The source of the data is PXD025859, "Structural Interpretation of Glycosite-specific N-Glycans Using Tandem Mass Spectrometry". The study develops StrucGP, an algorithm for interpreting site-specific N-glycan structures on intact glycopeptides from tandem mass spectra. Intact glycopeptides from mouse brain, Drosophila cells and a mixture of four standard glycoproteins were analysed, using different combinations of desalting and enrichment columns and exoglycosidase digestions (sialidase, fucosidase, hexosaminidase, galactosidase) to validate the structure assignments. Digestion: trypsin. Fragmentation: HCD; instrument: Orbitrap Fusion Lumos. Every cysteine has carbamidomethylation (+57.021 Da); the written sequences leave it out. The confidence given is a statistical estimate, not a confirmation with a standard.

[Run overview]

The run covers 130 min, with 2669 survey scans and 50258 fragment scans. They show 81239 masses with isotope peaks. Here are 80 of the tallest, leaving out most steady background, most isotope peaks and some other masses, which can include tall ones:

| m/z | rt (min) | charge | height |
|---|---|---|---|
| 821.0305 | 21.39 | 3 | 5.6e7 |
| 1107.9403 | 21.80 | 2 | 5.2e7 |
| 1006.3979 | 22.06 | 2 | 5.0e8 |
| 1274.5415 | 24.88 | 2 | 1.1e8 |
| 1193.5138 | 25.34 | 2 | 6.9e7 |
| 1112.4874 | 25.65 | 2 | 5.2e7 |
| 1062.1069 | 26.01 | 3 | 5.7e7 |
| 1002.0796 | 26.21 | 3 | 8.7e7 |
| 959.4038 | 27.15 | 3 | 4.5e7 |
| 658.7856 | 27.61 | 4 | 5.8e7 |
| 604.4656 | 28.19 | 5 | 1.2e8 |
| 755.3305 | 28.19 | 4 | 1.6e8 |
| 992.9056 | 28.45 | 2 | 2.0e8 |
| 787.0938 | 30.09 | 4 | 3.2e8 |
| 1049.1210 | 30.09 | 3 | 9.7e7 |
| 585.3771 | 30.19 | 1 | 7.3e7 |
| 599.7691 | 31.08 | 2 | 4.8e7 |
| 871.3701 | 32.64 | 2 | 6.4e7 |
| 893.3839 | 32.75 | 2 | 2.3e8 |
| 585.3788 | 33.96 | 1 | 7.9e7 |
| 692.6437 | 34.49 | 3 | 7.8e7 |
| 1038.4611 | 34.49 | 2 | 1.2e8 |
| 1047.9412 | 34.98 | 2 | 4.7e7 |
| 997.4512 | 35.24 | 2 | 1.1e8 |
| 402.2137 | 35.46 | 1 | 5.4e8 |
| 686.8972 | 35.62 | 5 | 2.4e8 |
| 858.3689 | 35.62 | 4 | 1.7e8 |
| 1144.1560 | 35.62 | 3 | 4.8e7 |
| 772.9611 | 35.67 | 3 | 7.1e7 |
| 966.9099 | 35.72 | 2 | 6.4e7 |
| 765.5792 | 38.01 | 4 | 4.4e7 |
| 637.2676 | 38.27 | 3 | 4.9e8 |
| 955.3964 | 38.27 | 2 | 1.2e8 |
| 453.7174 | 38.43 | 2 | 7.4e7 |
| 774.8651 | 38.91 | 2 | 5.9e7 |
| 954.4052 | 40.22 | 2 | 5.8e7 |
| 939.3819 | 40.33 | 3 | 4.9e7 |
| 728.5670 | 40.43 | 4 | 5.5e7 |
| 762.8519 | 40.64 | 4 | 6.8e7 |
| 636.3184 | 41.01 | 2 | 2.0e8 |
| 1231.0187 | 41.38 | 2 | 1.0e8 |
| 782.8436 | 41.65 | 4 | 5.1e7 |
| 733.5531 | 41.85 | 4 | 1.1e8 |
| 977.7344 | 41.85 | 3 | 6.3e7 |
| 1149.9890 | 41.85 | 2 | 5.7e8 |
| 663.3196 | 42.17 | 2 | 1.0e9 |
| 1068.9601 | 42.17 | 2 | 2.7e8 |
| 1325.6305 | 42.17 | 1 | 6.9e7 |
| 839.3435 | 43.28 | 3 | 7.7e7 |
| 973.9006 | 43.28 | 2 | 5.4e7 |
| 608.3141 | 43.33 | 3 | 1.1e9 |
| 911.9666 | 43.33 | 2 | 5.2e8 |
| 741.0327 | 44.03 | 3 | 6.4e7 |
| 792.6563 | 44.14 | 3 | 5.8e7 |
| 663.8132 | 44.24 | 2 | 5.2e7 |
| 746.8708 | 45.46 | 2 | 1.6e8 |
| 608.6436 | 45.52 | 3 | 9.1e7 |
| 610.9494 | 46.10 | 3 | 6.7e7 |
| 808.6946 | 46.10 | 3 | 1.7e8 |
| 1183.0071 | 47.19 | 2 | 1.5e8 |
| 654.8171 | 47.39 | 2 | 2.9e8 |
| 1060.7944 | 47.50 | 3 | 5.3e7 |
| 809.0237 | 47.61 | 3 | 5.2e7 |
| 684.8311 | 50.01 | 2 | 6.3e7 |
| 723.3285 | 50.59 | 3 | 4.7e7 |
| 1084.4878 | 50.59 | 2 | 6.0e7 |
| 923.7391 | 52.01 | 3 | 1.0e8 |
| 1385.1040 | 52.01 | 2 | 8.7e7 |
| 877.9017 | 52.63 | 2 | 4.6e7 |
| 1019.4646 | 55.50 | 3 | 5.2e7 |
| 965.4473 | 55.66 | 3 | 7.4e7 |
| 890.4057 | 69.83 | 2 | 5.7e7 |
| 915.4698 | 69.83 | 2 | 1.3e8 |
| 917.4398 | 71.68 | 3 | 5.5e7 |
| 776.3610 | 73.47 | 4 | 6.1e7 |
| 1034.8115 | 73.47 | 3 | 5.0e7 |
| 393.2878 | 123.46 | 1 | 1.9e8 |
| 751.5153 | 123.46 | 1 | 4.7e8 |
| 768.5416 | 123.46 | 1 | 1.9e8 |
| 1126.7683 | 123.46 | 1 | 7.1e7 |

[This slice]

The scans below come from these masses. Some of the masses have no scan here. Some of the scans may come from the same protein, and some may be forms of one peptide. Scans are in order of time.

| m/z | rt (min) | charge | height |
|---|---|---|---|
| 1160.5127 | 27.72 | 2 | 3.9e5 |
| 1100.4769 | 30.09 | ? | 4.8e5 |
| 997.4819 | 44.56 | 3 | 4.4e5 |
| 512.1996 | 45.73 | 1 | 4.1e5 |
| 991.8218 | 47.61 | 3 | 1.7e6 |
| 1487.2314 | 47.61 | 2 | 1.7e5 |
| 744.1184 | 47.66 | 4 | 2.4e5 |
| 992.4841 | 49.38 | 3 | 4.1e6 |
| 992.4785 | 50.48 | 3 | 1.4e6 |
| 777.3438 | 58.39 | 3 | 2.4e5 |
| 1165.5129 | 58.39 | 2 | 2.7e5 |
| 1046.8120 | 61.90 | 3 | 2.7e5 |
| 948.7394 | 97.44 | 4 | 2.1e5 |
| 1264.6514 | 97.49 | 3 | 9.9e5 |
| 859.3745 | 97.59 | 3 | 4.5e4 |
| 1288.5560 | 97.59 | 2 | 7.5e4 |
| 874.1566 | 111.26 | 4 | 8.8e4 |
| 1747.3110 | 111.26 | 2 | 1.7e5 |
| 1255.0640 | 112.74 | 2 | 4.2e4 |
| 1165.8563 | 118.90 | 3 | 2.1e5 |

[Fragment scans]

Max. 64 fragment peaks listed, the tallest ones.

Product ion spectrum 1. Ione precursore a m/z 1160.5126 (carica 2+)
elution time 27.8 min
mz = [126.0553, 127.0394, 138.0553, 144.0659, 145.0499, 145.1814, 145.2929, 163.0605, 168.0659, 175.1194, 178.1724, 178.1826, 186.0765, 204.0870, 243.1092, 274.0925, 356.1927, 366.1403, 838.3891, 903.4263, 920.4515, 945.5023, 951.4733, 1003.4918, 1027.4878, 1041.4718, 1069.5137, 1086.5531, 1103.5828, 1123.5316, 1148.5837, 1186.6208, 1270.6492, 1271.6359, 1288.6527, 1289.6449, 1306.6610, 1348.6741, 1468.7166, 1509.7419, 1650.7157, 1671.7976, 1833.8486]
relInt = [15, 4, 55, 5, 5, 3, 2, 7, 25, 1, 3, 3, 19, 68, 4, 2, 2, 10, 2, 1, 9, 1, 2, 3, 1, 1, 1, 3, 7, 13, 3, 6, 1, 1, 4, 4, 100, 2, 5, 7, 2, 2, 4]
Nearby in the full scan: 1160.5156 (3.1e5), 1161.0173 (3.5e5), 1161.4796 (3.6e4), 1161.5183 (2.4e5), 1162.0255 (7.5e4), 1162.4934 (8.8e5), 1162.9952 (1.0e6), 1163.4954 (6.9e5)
Leading candidate: GGQILTGN(+1216.42)STR
How sure: good, 90%
Also possible: none
Peak assignments:
* 175.1194 = y1
* 243.1092 = b3
* 356.1927 = b4
* 138.0553 = HexNAc fragment oxonium
* 144.0659 = HexNAc fragment oxonium
* 168.0659 = HexNAc-2H2O oxonium
* 186.0765 = HexNAc-H2O oxonium
* 204.0870 = HexNAc oxonium
* 366.1403 = HexHexNAc oxonium
* 1103.5828 = Y0
* 1306.6610 = Y1
* 1509.7419 = Y2
* 1671.7976 = Y3
* 1833.8486 = Y4

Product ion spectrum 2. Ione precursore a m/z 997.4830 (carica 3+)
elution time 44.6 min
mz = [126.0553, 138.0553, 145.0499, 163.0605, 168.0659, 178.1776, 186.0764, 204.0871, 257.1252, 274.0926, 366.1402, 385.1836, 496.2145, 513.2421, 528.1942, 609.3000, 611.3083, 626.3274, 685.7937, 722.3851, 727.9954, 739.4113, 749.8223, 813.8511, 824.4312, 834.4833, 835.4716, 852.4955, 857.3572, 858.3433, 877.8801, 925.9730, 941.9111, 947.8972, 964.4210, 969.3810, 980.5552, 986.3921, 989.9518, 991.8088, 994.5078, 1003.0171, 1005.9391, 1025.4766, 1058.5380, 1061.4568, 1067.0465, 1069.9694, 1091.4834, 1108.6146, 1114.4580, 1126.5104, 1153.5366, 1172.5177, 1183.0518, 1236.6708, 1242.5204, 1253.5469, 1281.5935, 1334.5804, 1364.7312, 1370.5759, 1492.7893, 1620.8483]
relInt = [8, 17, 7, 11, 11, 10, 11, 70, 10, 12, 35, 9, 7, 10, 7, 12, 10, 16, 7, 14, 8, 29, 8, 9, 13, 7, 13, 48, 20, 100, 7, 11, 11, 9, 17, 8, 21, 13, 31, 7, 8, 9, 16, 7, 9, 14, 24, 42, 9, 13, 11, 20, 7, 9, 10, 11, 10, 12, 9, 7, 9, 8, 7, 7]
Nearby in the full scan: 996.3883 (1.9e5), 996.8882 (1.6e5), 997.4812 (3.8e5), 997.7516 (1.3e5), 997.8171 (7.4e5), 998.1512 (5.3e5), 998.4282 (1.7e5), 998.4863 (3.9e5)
Leading candidate: QQQQLLIQQQQQQQQQQPQQ(+0.98)NHM(+15.99)S
How sure: tentative, 40%
Also possible: QQQQLLIQQQQQQQQQQPQQN(+0.98)HM(+15.99)S (speculative, 35%); QQQQLLIQQQQQQQQQQPQ(+0.98)QNHM(+15.99)S (speculative, 25%)
Too few site-determining ions to place the modification firmly.
Peak assignments for the first candidate:
* 858.3433 = y7
* 1114.4580 = y9
* 1242.5204 = y10
* 1370.5759 = y11
* 685.7937 = y11(2+)
* 749.8223 = y12(2+)
* 813.8511 = y13(2+)
* 877.8801 = y14(2+)
* 941.9111 = y15(2+)
* 1005.9391 = y16(2+)
* 1069.9694 = y17(2+)
* 1126.5104 = y18(2+)
* 1183.0518 = y19(2+)
* 257.1252 = b2
* 385.1836 = b3
* 513.2421 = b4
* 626.3274 = b5
* 739.4113 = b6
* 852.4955 = b7
* 980.5552 = b8
* 1108.6146 = b9
* 1236.6708 = b10
* 1364.7312 = b11
* 1492.7893 = b12
* 1620.8483 = b13
* 969.3810 = y8-NH3
* 1061.4568 = y17-NH3(2+)
* 496.2145 = b4-NH3
* 609.3000 = b5-NH3
* 722.3851 = b6-NH3
* 834.4833 = b7-H2O
* 835.4716 = b7-NH3
* 991.8088 = precursor-NH3(3+)

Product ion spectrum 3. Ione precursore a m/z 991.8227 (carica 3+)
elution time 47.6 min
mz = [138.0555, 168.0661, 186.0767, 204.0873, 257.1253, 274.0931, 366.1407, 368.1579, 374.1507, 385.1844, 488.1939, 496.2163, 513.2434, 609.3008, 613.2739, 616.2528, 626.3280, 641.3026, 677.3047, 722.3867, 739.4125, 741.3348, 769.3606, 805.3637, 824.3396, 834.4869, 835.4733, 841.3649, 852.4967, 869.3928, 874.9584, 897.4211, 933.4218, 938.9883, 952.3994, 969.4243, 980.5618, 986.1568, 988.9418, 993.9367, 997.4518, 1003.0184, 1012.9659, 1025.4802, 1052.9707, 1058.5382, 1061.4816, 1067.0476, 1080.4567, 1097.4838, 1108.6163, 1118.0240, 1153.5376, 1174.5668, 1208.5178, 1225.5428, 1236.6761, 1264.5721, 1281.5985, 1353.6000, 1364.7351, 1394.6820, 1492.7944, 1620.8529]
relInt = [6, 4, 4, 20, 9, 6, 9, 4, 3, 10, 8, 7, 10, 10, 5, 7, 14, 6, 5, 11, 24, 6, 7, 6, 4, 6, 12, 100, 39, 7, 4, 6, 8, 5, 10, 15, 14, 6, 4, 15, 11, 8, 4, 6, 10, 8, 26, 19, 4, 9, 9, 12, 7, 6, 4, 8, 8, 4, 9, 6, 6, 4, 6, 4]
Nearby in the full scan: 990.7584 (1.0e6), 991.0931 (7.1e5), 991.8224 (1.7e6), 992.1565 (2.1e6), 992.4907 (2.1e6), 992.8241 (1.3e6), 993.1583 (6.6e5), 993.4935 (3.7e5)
Leading candidate: QQQQLLIQQQQQQQQQQPQQNHMS
How sure: firm, 99%
Also possible: none
Peak assignments:
* 374.1507 = y3
* 488.1939 = y4
* 616.2528 = y5
* 841.3649 = y7
* 969.4243 = y8
* 1097.4838 = y9
* 1225.5428 = y10
* 613.2739 = y10(2+)
* 1353.6000 = y11
* 677.3047 = y11(2+)
* 741.3348 = y12(2+)
* 805.3637 = y13(2+)
* 869.3928 = y14(2+)
* 933.4218 = y15(2+)
* 997.4518 = y16(2+)
* 1061.4816 = y17(2+)
* 1118.0240 = y18(2+)
* 1174.5668 = y19(2+)
* 257.1253 = b2
* 385.1844 = b3
* 513.2434 = b4
* 626.3280 = b5
* 739.4125 = b6
* 852.4967 = b7
* 980.5618 = b8
* 1108.6163 = b9
* 1236.6761 = b10
* 1364.7351 = b11
* 1492.7944 = b12
* 1620.8529 = b13
* 824.3396 = y7-NH3
* 952.3994 = y8-NH3
* 1080.4567 = y9-NH3
* 1208.5178 = y10-NH3
* 988.9418 = y16-NH3(2+)
* 1052.9707 = y17-NH3(2+)
* 368.1579 = b3-NH3
* 496.2163 = b4-NH3
* 609.3008 = b5-NH3
* 722.3867 = b6-NH3
* 834.4869 = b7-H2O
* 835.4733 = b7-NH3

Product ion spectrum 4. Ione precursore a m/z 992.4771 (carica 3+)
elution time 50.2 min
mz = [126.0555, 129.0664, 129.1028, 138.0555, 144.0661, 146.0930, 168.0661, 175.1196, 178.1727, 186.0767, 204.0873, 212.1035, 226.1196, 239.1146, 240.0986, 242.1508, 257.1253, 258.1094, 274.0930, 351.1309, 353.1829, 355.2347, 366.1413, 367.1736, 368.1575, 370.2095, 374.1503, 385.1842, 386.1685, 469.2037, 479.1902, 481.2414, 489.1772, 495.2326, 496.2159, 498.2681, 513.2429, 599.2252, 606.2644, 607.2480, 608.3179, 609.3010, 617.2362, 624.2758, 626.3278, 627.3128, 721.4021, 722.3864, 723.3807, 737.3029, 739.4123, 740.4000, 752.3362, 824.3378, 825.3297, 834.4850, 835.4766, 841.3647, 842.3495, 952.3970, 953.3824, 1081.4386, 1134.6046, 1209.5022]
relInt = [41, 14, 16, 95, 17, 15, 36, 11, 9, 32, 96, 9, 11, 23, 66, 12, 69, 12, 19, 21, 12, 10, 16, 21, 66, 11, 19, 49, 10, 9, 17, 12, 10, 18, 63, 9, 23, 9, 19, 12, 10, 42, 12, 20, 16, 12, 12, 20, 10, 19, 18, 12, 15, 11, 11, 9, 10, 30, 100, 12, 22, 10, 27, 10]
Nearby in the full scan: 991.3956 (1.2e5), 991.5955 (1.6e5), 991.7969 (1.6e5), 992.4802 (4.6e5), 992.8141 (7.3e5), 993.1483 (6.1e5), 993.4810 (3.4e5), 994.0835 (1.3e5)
Leading candidate: QQQQLLIQQQQQQ(+0.98)QQQQPQQN(+0.98)HMS
How sure: speculative, 15%
Also possible: QQQQLLIQQQQQ(+0.98)QQQQQPQQN(+0.98)HMS (speculative, 10%); QQQQLLIQQQQQQQ(+0.98)QQQPQQN(+0.98)HMS (speculative, 10%); QQQQLLIQQ(+0.98)QQQQQQQQPQQN(+0.98)HMS (speculative, 10%); another sequence or form (tentative, 55%)
Too few site-determining ions to place the modification firmly.
Peak assignments for the first candidate:
* 374.1503 = y3
* 489.1772 = y4
* 617.2362 = y5
* 842.3495 = y7
* 257.1253 = b2
* 385.1842 = b3
* 513.2429 = b4
* 626.3278 = b5
* 739.4123 = b6
* 599.2252 = y5-H2O
* 824.3378 = y7-H2O
* 825.3297 = y7-NH3
* 952.3970 = y8-H2O
* 953.3824 = y8-NH3
* 1081.4386 = y9-NH3
* 1209.5022 = y10-NH3
* 239.1146 = b2-H2O
* 240.0986 = b2-NH3
* 367.1736 = b3-H2O
* 368.1575 = b3-NH3
* 495.2326 = b4-H2O
* 496.2159 = b4-NH3
* 608.3179 = b5-H2O
* 609.3010 = b5-NH3
* 721.4021 = b6-H2O
* 722.3864 = b6-NH3
* 834.4850 = b7-H2O
* 835.4766 = b7-NH3
* 226.1196 = int(QP)
* 242.1508 = int(QL)
* 258.1094 = int(QQ(+0.98))
* 355.2347 = int(QLL)
* 370.2095 = int(QQL)
* 386.1685 = int(QQQ(+0.98))
* 469.2037 = int(PQQN(+0.98))
* 498.2681 = int(QQQL)
* 606.2644 = int(PQQN(+0.98)H)
* 737.3029 = int(PQQN(+0.98)HM)

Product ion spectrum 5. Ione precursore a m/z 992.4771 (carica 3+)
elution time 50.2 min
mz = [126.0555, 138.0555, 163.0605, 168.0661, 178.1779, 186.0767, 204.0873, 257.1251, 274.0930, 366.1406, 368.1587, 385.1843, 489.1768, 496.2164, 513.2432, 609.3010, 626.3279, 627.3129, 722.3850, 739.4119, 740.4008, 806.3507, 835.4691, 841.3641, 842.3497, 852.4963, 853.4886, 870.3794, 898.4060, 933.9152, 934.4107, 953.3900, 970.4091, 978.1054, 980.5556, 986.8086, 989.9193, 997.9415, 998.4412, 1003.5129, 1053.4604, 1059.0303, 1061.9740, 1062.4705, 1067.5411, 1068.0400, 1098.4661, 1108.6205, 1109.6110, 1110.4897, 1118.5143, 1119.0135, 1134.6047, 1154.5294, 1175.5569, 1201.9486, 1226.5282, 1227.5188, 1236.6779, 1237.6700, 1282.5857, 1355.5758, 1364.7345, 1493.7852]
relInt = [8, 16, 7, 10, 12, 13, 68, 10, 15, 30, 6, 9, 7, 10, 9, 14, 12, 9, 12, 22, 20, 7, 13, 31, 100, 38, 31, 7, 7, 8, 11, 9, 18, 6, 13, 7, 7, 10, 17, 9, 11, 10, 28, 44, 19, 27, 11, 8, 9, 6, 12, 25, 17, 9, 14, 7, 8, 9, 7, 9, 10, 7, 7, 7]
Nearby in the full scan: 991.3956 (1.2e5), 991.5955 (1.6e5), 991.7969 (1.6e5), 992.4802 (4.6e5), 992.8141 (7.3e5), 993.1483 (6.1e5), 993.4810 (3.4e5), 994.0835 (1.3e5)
Compared with scan 3, this peptide measures about 1.96 Da heavier. Recurring here: scan 3's b4, b5, b6, b7, b8, b9, b10 and b11. Shifted by that mass, divided by the ion's charge: scan 3's y11 to 1355.5758, y13(2+) to 806.3507, y14(2+) to 870.3794, y15(2+) to 934.4107, y16(2+) to 998.4412.
Leading candidate: QQQQLLIQQQQQQQ(+0.98)QQQPQQN(+0.98)HMS
How sure: tentative, 55%
Also possible: QQQQLLIQQQQQQQQ(+0.98)QQPQQN(+0.98)HMS (speculative, 25%); QQQQLLIQQQQQ(+0.98)QQQQQPQQN(+0.98)HMS (speculative, 15%); QQQQLLIQQQQQQ(+0.98)QQQQPQQN(+0.98)HMS (speculative, 5%)
Too few site-determining ions to place the modification firmly.
Peak assignments for the first candidate:
* 489.1768 = y4
* 842.3497 = y7
* 970.4091 = y8
* 1098.4661 = y9
* 1226.5282 = y10
* 1355.5758 = y11
* 806.3507 = y13(2+)
* 870.3794 = y14(2+)
* 934.4107 = y15(2+)
* 998.4412 = y16(2+)
* 1062.4705 = y17(2+)
* 1119.0135 = y18(2+)
* 1175.5569 = y19(2+)
* 257.1251 = b2
* 385.1843 = b3
* 513.2432 = b4
* 626.3279 = b5
* 739.4119 = b6
* 852.4963 = b7
* 980.5556 = b8
* 1108.6205 = b9
* 1236.6779 = b10
* 1364.7345 = b11
* 953.3900 = y8-NH3
* 989.9193 = y16-NH3(2+)
* 1053.4604 = y17-H2O(2+)
* 1110.4897 = y18-NH3(2+)
* 368.1587 = b3-NH3
* 496.2164 = b4-NH3
* 609.3010 = b5-NH3
* 722.3850 = b6-NH3
* 835.4691 = b7-NH3
* 986.8086 = precursor-NH3(3+)

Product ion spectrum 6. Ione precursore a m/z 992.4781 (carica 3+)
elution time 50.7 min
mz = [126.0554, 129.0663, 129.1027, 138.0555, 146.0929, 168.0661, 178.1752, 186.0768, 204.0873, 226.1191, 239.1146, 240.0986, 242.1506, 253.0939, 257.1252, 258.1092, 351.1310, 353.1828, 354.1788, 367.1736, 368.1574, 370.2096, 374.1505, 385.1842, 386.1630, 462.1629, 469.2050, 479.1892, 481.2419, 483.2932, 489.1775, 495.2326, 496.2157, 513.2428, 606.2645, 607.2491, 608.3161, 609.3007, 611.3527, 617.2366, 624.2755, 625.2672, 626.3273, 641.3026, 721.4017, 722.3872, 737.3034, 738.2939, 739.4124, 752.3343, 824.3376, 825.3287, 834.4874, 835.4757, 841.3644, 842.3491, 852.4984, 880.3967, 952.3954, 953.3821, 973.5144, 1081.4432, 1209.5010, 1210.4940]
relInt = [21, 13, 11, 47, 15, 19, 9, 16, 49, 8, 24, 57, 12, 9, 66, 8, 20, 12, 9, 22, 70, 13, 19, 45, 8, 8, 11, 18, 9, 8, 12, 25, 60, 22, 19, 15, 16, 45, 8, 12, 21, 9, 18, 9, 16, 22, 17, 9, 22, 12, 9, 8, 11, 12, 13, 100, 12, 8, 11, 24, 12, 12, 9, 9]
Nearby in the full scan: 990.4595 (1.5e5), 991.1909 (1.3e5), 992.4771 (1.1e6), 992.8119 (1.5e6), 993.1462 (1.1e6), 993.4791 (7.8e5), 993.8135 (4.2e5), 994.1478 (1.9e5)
Leading candidate: QQQQLLIQQQQQQ(+0.98)QQQQPQQN(+0.98)HMS
How sure: speculative, 10%
Also possible: QQQQLLIQQQQQQQQ(+0.98)QQPQQN(+0.98)HMS (speculative, 10%); QQQQLLIQQQQQ(+0.98)QQQQQPQQN(+0.98)HMS (speculative, 10%); QQQQLLIQQQQQQQ(+0.98)QQQPQQN(+0.98)HMS (speculative, 10%); another sequence or form (tentative, 60%)
Too few site-determining ions to place the modification firmly.
Peak assignments for the first candidate:
* 374.1505 = y3
* 489.1775 = y4
* 617.2366 = y5
* 842.3491 = y7
* 257.1252 = b2
* 385.1842 = b3
* 513.2428 = b4
* 626.3273 = b5
* 739.4124 = b6
* 852.4984 = b7
* 824.3376 = y7-H2O
* 825.3287 = y7-NH3
* 952.3954 = y8-H2O
* 953.3821 = y8-NH3
* 1081.4432 = y9-NH3
* 1209.5010 = y10-NH3
* 239.1146 = b2-H2O
* 240.0986 = b2-NH3
* 367.1736 = b3-H2O
* 368.1574 = b3-NH3
* 495.2326 = b4-H2O
* 496.2157 = b4-NH3
* 608.3161 = b5-H2O
* 609.3007 = b5-NH3
* 721.4017 = b6-H2O
* 722.3872 = b6-NH3
* 834.4874 = b7-H2O
* 835.4757 = b7-NH3
* 226.1191 = int(QP)
* 242.1506 = int(QL)
* 253.0939 = int(N(+0.98)H)
* 258.1092 = int(QQ(+0.98))
* 354.1788 = int(QQP)
* 370.2096 = int(QQL)
* 469.2050 = int(PQQN(+0.98))
* 483.2932 = int(QQLL)
* 606.2645 = int(PQQN(+0.98)H)
* 737.3034 = int(PQQN(+0.98)HM)
* 1210.4940 = y10-NH3 M+1

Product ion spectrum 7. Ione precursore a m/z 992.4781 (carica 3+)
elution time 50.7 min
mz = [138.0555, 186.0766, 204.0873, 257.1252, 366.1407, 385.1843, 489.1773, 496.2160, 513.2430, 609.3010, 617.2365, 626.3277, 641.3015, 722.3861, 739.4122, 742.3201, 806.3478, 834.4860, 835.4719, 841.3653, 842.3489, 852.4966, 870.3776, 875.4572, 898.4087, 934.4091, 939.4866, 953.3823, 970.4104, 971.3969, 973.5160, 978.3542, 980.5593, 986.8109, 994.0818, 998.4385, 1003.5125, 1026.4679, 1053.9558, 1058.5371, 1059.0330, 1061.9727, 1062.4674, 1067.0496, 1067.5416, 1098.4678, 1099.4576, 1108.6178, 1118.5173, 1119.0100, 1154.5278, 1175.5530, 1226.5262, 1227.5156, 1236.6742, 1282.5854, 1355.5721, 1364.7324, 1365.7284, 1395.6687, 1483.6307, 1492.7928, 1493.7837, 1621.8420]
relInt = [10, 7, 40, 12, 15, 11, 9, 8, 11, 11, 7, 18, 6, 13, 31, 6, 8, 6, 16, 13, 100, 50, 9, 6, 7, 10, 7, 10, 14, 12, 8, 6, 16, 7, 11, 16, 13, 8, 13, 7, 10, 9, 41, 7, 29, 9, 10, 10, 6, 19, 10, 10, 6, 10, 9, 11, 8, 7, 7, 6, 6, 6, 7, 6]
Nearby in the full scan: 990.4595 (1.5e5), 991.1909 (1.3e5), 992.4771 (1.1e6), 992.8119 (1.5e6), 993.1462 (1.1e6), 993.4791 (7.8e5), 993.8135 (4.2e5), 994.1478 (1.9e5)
Compared with scan 3, the neutral mass is about 1.97 Da heavier. Shared peaks include that scan's b5, b6, b7, b8, b9, b10, b11 and b12. Moved by the same mass, divided by the ion's charge: scan 3's y11 to 1355.5721, y12(2+) to 742.3201, y13(2+) to 806.3478, y14(2+) to 870.3776, y15(2+) to 934.4091.
Leading candidate: QQQQLLIQQQQQQQ(+0.98)QQQPQQN(+0.98)HMS
How sure: fair, 65%
Also possible: QQQQLLIQQQQQQQQ(+0.98)QQPQQN(+0.98)HMS (speculative, 15%); QQQQLLIQQQQQQ(+0.98)QQQQPQQN(+0.98)HMS (speculative, 15%)
Too few site-determining ions to place the modification firmly.
Peak assignments for the first candidate:
* 489.1773 = y4
* 617.2365 = y5
* 842.3489 = y7
* 970.4104 = y8
* 1098.4678 = y9
* 1226.5262 = y10
* 1355.5721 = y11
* 1483.6307 = y12
* 742.3201 = y12(2+)
* 806.3478 = y13(2+)
* 870.3776 = y14(2+)
* 934.4091 = y15(2+)
* 998.4385 = y16(2+)
* 1062.4674 = y17(2+)
* 1119.0100 = y18(2+)
* 1175.5530 = y19(2+)
* 257.1252 = b2
* 385.1843 = b3
* 513.2430 = b4
* 626.3277 = b5
* 739.4122 = b6
* 852.4966 = b7
* 980.5593 = b8
* 1108.6178 = b9
* 1236.6742 = b10
* 1364.7324 = b11
* 1492.7928 = b12
* 953.3823 = y8-NH3
* 1053.9558 = y17-NH3(2+)
* 496.2160 = b4-NH3
* 609.3010 = b5-NH3
* 722.3861 = b6-NH3
* 834.4860 = b7-H2O
* 835.4719 = b7-NH3
* 1365.7284 = b11 M+1
* 1493.7837 = b12 M+1

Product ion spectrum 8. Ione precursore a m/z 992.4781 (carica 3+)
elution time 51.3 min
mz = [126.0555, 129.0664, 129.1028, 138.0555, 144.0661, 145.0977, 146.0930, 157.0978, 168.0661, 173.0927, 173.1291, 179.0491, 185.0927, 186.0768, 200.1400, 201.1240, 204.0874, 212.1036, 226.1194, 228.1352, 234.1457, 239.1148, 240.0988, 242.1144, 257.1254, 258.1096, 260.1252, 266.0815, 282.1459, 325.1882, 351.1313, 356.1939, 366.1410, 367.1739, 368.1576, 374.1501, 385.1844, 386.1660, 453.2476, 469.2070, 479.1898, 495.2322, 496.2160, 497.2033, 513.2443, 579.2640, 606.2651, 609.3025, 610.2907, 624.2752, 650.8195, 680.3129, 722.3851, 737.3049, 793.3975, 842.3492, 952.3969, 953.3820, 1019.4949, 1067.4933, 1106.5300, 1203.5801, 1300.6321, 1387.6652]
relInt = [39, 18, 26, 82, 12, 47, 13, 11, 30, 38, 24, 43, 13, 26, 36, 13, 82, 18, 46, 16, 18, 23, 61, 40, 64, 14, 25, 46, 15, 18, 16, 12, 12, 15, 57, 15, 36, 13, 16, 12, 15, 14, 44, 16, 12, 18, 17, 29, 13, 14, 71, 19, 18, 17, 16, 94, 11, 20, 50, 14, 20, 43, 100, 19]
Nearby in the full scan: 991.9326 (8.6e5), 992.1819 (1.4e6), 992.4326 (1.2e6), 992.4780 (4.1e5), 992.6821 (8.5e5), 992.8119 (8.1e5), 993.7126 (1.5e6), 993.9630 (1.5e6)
Leading candidate: unassigned

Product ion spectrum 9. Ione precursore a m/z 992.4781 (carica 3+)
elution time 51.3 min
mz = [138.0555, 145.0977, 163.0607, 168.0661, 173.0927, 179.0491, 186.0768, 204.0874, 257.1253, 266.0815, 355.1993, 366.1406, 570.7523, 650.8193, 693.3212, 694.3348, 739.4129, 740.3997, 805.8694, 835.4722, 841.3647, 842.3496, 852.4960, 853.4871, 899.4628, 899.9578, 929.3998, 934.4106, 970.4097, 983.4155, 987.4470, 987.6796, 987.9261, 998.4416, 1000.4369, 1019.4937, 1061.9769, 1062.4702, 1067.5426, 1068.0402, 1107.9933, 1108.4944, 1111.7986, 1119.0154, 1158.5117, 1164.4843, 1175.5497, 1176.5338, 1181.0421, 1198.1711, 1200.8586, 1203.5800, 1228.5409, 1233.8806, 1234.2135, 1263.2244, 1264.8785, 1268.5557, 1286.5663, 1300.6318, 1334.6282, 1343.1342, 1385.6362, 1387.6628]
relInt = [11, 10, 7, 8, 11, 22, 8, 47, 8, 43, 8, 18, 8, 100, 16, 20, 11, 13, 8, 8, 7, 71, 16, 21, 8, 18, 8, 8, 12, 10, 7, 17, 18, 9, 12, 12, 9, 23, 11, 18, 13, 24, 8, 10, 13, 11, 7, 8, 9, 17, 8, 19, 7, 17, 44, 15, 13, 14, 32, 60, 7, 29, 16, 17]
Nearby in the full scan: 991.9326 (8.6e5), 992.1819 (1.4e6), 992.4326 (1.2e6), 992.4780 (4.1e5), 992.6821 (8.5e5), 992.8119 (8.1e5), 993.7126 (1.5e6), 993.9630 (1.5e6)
Leading candidate: QQQQLLIQQQQQQQ(+0.98)QQQPQQN(+0.98)HMS
How sure: speculative, 15%
Also possible: QQQQLLIQQQQQQ(+0.98)QQQQPQQN(+0.98)HMS (speculative, 15%); QQQQLLIQQQQ(+0.98)QQQQQQPQQN(+0.98)HMS (speculative, 10%); QQQQLLIQQQQQ(+0.98)QQQQQPQQN(+0.98)HMS (speculative, 10%); another sequence or form (tentative, 50%)
Too few site-determining ions to place the modification firmly.
Peak assignments for the first candidate:
* 842.3496 = y7
* 970.4097 = y8
* 934.4106 = y15(2+)
* 998.4416 = y16(2+)
* 1062.4702 = y17(2+)
* 1119.0154 = y18(2+)
* 1175.5497 = y19(2+)
* 257.1253 = b2
* 739.4129 = b6
* 852.4960 = b7
* 835.4722 = b7-NH3

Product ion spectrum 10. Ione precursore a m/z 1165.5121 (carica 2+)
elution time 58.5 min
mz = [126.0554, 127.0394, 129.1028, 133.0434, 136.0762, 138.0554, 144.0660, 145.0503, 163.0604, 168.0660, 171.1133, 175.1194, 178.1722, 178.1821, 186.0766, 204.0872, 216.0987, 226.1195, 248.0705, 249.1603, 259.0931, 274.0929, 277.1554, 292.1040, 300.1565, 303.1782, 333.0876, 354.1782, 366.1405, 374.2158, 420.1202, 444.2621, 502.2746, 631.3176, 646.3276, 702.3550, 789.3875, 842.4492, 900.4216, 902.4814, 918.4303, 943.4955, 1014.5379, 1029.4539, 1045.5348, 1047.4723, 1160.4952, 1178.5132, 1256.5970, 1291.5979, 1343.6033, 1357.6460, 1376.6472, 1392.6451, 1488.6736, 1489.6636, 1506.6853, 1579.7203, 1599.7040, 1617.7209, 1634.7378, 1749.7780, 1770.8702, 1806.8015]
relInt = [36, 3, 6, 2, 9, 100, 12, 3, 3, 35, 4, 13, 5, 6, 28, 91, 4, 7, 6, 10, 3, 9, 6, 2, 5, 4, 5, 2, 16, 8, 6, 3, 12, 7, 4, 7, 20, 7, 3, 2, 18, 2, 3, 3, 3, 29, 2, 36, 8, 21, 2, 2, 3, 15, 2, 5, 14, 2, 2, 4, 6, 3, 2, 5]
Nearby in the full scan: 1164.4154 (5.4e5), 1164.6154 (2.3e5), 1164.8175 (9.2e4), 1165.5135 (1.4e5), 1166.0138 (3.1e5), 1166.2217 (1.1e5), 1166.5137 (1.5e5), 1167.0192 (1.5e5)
Leading candidate: LYSCGDQNTLMEESAEQAQR
How sure: firm, 99%
Also possible: none
Peak assignments:
* 175.1194 = y1
* 303.1782 = y2
* 374.2158 = y3
* 502.2746 = y4
* 631.3176 = y5
* 702.3550 = y6
* 789.3875 = y7
* 918.4303 = y8
* 1047.4723 = y9
* 1178.5132 = y10
* 1291.5979 = y11
* 1392.6451 = y12
* 1506.6853 = y13
* 1634.7378 = y14
* 1749.7780 = y15
* 1806.8015 = y16
* 277.1554 = b2
* 900.4216 = y8-H2O
* 1029.4539 = y9-H2O
* 1160.4952 = y10-H2O
* 1488.6736 = y13-H2O
* 1489.6636 = y13-NH3
* 1617.7209 = y14-NH3
* 249.1603 = a2
* 333.0876 = int(CGD)
* 420.1202 = int(SCGD)
* 133.0434 = imm(C(cam))
* 136.0762 = imm(Y)

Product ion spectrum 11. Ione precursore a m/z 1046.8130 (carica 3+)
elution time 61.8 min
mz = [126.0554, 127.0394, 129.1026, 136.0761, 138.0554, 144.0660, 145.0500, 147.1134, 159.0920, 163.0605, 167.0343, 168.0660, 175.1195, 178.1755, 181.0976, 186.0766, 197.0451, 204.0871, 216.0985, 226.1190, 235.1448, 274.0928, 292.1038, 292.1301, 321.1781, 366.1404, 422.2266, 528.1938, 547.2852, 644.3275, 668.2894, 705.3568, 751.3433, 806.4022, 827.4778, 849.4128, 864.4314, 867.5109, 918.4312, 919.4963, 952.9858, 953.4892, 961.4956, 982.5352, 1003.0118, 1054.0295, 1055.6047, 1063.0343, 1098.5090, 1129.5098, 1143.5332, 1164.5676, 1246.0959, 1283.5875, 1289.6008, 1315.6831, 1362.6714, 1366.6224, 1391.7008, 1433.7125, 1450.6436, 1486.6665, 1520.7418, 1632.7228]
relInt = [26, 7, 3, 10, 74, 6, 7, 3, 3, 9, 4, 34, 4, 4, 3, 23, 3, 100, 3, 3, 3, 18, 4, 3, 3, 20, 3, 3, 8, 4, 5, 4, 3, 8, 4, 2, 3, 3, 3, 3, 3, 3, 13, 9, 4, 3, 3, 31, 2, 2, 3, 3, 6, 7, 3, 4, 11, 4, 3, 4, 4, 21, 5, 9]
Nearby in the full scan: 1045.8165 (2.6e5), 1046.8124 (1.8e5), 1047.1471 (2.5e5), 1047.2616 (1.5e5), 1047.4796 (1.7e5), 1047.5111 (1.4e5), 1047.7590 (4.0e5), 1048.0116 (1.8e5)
Leading candidate: RQPATLTVDWFNATSSK with an N-glycan of about 1216 Da, composition not settled
How sure: good, 90%
Also possible: none
Peak assignments:
* 147.1134 = y1
* 321.1781 = y3
* 422.2266 = y4
* 867.5109 = b8
* 982.5352 = b9
* 1315.6831 = b11
* 129.1026 = y1-H2O
* 138.0554 = HexNAc fragment oxonium
* 144.0660 = HexNAc fragment oxonium
* 168.0660 = HexNAc-2H2O oxonium
* 186.0766 = HexNAc-H2O oxonium
* 204.0871 = HexNAc oxonium
* 366.1404 = HexHexNAc oxonium
* 528.1938 = Hex2HexNAc oxonium
* 961.4956 = Y0(2+)
* 1063.0343 = Y1(2+)
* 1164.5676 = Y2(2+)
* 226.1190 = int(QP)
* 159.0920 = imm(W)

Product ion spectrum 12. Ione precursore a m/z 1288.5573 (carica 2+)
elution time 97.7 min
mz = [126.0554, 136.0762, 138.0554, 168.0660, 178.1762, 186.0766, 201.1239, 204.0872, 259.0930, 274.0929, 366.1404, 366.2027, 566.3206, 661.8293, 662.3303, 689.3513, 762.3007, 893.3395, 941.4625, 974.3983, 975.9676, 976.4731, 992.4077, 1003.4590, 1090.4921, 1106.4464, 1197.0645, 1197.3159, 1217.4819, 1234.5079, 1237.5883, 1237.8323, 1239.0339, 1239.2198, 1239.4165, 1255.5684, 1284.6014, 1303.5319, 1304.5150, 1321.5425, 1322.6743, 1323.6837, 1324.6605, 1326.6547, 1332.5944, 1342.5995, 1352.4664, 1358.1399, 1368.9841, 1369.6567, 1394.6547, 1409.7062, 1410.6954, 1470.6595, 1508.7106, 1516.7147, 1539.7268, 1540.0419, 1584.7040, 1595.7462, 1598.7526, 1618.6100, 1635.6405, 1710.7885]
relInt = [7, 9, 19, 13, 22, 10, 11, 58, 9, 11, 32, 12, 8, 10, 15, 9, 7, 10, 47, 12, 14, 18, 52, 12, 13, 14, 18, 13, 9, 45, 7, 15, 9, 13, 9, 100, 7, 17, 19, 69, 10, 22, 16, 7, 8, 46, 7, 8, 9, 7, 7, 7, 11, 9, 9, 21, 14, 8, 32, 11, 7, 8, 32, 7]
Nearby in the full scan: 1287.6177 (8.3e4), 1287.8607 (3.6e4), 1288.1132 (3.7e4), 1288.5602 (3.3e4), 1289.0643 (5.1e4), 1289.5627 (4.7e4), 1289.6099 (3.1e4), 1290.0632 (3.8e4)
Leading candidate: EELETCMVNQSPGCPDYSILSF
How sure: good, 90%
Also possible: none
Peak assignments:
* 366.2027 = y3
* 566.3206 = y5
* 941.4625 = y8
* 1255.5684 = y11
* 1342.5995 = y12
* 1470.6595 = y13
* 1584.7040 = y14
* 259.0930 = b2
* 762.3007 = b6
* 893.3395 = b7
* 992.4077 = b8
* 1106.4464 = b9
* 1234.5079 = b10
* 1321.5425 = b11
* 1635.6405 = b14
* 974.3983 = b8-H2O
* 1217.4819 = b10-NH3
* 1303.5319 = b11-H2O
* 1304.5150 = b11-NH3
* 1618.6100 = b14-NH3
* 201.1239 = int(SI)
* 689.3513 = int(PDYSIL)
* 136.0762 = imm(Y)

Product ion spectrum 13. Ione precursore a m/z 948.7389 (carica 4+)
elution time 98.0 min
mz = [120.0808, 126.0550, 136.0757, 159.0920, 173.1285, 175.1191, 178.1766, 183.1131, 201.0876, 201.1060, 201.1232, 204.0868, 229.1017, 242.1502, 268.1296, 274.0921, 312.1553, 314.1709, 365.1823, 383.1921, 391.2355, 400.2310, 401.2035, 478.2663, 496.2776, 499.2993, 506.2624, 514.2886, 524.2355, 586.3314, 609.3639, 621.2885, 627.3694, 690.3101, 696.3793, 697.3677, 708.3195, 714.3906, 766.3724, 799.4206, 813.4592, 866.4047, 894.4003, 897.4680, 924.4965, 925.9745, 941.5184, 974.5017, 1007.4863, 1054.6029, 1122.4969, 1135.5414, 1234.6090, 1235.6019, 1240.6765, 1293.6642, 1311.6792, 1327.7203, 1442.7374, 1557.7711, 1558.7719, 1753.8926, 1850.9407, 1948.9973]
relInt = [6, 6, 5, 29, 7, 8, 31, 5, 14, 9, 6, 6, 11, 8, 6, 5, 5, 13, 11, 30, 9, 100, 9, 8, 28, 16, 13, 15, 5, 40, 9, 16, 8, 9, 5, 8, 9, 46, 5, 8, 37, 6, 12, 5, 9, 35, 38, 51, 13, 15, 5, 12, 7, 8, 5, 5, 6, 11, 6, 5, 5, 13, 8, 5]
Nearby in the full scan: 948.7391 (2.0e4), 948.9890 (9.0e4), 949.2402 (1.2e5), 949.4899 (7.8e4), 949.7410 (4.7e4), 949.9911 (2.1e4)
Leading candidate: EALSIIGDINTTTVSTPMPPPVDDSWLQVQSVPAGR
How sure: firm, 99%
Also possible: none
Peak assignments:
* 175.1191 = y1
* 400.2310 = y4
* 499.2993 = y5
* 586.3314 = y6
* 714.3906 = y7
* 813.4592 = y8
* 941.5184 = y9
* 1054.6029 = y10
* 1240.6765 = y11
* 1327.7203 = y12
* 1442.7374 = y13
* 1557.7711 = y14
* 1753.8926 = y16
* 1850.9407 = y17
* 925.9745 = y17(2+)
* 974.5017 = y18(2+)
* 201.0876 = b2
* 314.1709 = b3
* 401.2035 = b4
* 514.2886 = b5
* 627.3694 = b6
* 799.4206 = b8
* 696.3793 = y7-H2O
* 697.3677 = y7-NH3
* 924.4965 = y9-NH3
* 383.1921 = b4-H2O
* 496.2776 = b5-H2O
* 609.3639 = b6-H2O
* 1311.6792 = b13-H2O
* 173.1285 = int(LS-CO)
* 183.1131 = int(LS-H2O)
* 201.1060 = int(PM-CO)
* 201.1232 = int(LS)
* 229.1017 = int(PM)
* 242.1502 = int(LQ)
* 312.1553 = int(PVD)
* 391.2355 = int(PPPV)
* 506.2624 = int(PPPVD)
* 524.2355 = int(PPVDD)
* 621.2885 = int(PPPVDD)
* 159.0920 = imm(W)
* 1558.7719 = y14 M+1

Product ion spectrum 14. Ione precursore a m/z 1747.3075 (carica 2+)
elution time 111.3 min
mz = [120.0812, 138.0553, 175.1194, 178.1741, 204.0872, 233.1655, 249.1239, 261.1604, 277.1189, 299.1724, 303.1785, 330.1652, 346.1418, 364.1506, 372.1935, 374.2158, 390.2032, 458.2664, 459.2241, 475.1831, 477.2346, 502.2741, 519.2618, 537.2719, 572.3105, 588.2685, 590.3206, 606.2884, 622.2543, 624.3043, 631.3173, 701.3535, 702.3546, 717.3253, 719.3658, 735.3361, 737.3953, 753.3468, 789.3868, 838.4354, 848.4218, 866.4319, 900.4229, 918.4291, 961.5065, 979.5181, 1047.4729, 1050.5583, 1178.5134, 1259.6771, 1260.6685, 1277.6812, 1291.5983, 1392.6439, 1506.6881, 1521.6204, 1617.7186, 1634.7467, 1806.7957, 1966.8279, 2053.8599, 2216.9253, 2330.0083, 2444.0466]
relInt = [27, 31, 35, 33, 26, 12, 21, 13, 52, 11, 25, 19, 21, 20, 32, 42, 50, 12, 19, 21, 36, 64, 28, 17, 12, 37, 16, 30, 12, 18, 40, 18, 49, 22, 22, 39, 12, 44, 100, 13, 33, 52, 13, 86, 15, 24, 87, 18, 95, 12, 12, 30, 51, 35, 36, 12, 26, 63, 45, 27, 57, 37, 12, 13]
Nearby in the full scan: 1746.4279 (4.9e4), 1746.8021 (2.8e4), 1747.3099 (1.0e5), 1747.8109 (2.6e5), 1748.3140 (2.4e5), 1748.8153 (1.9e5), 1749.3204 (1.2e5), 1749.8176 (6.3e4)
Relative to scan 10, the neutral mass is about 1163.59 Da heavier. Shared peaks include that scan's y8, y9, y10, y11, y12, y13, y14 and y16.
Leading candidate: EFIFSELLANLYSCGDQNTLMEESAEQAQR
How sure: firm, 99%
Also possible: none
Peak assignments:
* 175.1194 = y1
* 303.1785 = y2
* 374.2158 = y3
* 502.2741 = y4
* 631.3173 = y5
* 702.3546 = y6
* 789.3868 = y7
* 918.4291 = y8
* 1047.4729 = y9
* 1178.5134 = y10
* 1291.5983 = y11
* 1392.6439 = y12
* 1506.6881 = y13
* 1634.7467 = y14
* 1806.7957 = y16
* 1966.8279 = y17
* 2053.8599 = y18
* 2216.9253 = y19
* 2330.0083 = y20
* 2444.0466 = y21
* 277.1189 = b2
* 390.2032 = b3
* 537.2719 = b4
* 624.3043 = b5
* 753.3468 = b6
* 866.4319 = b7
* 979.5181 = b8
* 1050.5583 = b9
* 1277.6812 = b11
* 900.4229 = y8-H2O
* 1617.7186 = y14-NH3
* 372.1935 = b3-H2O
* 519.2618 = b4-H2O
* 606.2884 = b5-H2O
* 735.3361 = b6-H2O
* 848.4218 = b7-H2O
* 961.5065 = b8-H2O
* 1259.6771 = b11-H2O
* 249.1239 = a2
* 838.4354 = a7
* 233.1655 = int(FI-CO)
* 261.1604 = int(FI)
* 299.1724 = int(LAN)
* 330.1652 = int(SEL)
* 346.1418 = int(FSE-H2O)
* 364.1506 = int(FSE)
* 477.2346 = int(IFSE)
* 120.0812 = imm(F)

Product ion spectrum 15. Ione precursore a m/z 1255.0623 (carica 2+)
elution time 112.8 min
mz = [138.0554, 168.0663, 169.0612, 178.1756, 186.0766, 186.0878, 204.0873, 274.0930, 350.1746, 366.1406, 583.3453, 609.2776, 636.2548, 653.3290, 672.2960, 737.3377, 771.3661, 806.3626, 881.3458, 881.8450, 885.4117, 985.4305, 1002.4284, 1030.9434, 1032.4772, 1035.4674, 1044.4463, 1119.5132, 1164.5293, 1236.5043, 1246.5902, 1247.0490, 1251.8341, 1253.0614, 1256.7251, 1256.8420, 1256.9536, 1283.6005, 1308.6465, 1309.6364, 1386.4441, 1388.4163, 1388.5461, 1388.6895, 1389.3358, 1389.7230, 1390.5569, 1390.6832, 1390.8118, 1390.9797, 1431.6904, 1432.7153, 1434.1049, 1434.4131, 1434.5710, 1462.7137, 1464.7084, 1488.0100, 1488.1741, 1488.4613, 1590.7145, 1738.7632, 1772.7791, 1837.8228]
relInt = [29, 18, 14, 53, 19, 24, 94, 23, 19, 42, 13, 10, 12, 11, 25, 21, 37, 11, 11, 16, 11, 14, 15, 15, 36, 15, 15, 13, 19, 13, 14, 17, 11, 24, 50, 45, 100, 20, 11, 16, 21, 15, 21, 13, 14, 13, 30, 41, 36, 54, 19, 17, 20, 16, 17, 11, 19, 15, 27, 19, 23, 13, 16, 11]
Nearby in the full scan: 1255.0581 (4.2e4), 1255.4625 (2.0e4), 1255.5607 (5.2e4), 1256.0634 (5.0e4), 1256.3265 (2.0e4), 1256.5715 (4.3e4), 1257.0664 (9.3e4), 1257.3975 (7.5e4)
Leading candidate: DSGQQGVVNFSYDDFIQCVMTV
How sure: good, 90%
Also possible: none
Peak assignments:
* 350.1746 = y3
* 609.2776 = y5
* 737.3377 = y6
* 1738.7632 = y14
* 1837.8228 = y15
* 672.2960 = b7
* 771.3661 = b8
* 885.4117 = b9
* 1032.4772 = b10
* 1119.5132 = b11
* 1772.7791 = b16

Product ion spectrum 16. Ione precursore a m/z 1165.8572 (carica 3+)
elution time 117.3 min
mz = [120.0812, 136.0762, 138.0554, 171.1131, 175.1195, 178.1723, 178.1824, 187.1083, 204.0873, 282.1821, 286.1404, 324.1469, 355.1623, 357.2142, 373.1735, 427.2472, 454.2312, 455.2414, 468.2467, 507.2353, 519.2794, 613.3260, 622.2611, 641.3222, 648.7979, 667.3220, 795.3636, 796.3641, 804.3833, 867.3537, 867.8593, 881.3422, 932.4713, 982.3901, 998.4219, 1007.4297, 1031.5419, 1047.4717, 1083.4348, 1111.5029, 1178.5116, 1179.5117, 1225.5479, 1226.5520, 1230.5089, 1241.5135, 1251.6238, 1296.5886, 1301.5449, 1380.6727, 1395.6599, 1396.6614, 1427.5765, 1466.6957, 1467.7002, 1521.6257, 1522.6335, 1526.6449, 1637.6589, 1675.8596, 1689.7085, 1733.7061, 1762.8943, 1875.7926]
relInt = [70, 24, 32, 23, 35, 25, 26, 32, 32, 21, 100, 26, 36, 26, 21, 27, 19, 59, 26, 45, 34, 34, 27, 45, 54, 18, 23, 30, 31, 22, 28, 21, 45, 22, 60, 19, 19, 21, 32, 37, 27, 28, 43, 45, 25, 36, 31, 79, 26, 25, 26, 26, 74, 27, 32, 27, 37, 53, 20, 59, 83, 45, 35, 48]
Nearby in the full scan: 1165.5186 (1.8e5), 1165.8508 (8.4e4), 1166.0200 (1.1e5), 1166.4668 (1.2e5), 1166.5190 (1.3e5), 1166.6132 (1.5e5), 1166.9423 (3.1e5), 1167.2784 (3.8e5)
Leading candidate: EFIFSELLANLYSCGDQ(+0.98)N(+0.98)TLMEESAEQAQR
How sure: speculative, 10%
Also possible: EFIFSELLAN(+0.98)LYSCGDQ(+0.98)NTLMEESAEQAQR (speculative, 10%); EFIFSELLAN(+0.98)LYSCGDQNTLMEESAEQAQR as its M+1 isotope (speculative, 5%); EFIFSELLAN(+0.98)LYSCGDQN(+0.98)TLMEESAEQAQR (speculative, 5%); another sequence or form (fair, 70%)
Peak assignments for the first candidate:
* 175.1195 = y1
* 1047.4717 = y9
* 1178.5116 = y10
* 1733.7061 = y15-H2O
* 867.3537 = y15-H2O(2+)
* 867.8593 = y15-NH3(2+)
* 120.0812 = imm(F)
* 136.0762 = imm(Y)
* 1179.5117 = y10 M+1

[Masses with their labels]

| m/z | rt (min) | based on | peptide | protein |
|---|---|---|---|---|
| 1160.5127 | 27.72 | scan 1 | GGQILTGN(+1216.42)STR | Csmd1 |
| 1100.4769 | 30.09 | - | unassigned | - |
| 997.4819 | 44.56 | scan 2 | QQQQLLIQQQQQQQQQQPQQ(+0.98)NHM(+15.99)S (site uncertain) | Lin7a |
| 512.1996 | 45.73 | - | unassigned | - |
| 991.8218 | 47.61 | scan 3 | QQQQLLIQQQQQQQQQQPQQNHMS | Lin7a |
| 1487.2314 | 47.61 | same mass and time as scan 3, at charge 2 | QQQQLLIQQQQQQQQQQPQQNHMS | Lin7a |
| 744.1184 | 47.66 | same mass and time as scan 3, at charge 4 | QQQQLLIQQQQQQQQQQPQQNHMS | Lin7a |
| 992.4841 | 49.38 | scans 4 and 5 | QQQQLLIQQQQQQQ(+0.98)QQQPQQN(+0.98)HMS (site uncertain) | Lin7a |
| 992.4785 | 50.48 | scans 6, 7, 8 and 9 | QQQQLLIQQQQQQQ(+0.98)QQQPQQN(+0.98)HMS (site uncertain) | Lin7a |
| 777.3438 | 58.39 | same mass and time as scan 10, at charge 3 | LYSCGDQNTLMEESAEQAQR | Dnm1 |
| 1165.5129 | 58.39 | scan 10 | LYSCGDQNTLMEESAEQAQR | Dnm1 |
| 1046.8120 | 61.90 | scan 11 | RQPATLTVDWFNATSSK, glycosylated (about 1216 Da of glycan, composition uncertain) | Csmd1 |
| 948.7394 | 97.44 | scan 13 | EALSIIGDINTTTVSTPMPPPVDDSWLQVQSVPAGR | Dnm1 |
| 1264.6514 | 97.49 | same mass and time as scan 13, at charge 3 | EALSIIGDINTTTVSTPMPPPVDDSWLQVQSVPAGR | Dnm1 |
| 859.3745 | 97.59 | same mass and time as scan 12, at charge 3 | EELETCMVNQSPGCPDYSILSF | Abat |
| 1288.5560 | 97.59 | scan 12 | EELETCMVNQSPGCPDYSILSF | Abat |
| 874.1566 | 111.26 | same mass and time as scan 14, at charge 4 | EFIFSELLANLYSCGDQNTLMEESAEQAQR | Dnm1 |
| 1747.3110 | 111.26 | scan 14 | EFIFSELLANLYSCGDQNTLMEESAEQAQR | Dnm1 |
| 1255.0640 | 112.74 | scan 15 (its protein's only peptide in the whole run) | DSGQQGVVNFSYDDFIQCVMTV | Sri (rests on one peptide) |
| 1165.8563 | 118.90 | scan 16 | EFIFSELLANLYSCGDQ(+0.98)N(+0.98)TLMEESAEQAQR (only a guess) | Dnm1, if the peptide is right |

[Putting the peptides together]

- Scans 1 and 11: 2 peptides of CUB and sushi domain-containing protein 1 (Csmd1, Q923L3). These scans cover residues 2887-2897 and 3368-3384 of its 3564 residues.
- Scans 10, 13 and 14: 3 peptides of Dynamin-1 (Dnm1, P39053). These scans cover residues 695-724 and 737-772 of its 867 residues. Scan 16 may belong here too.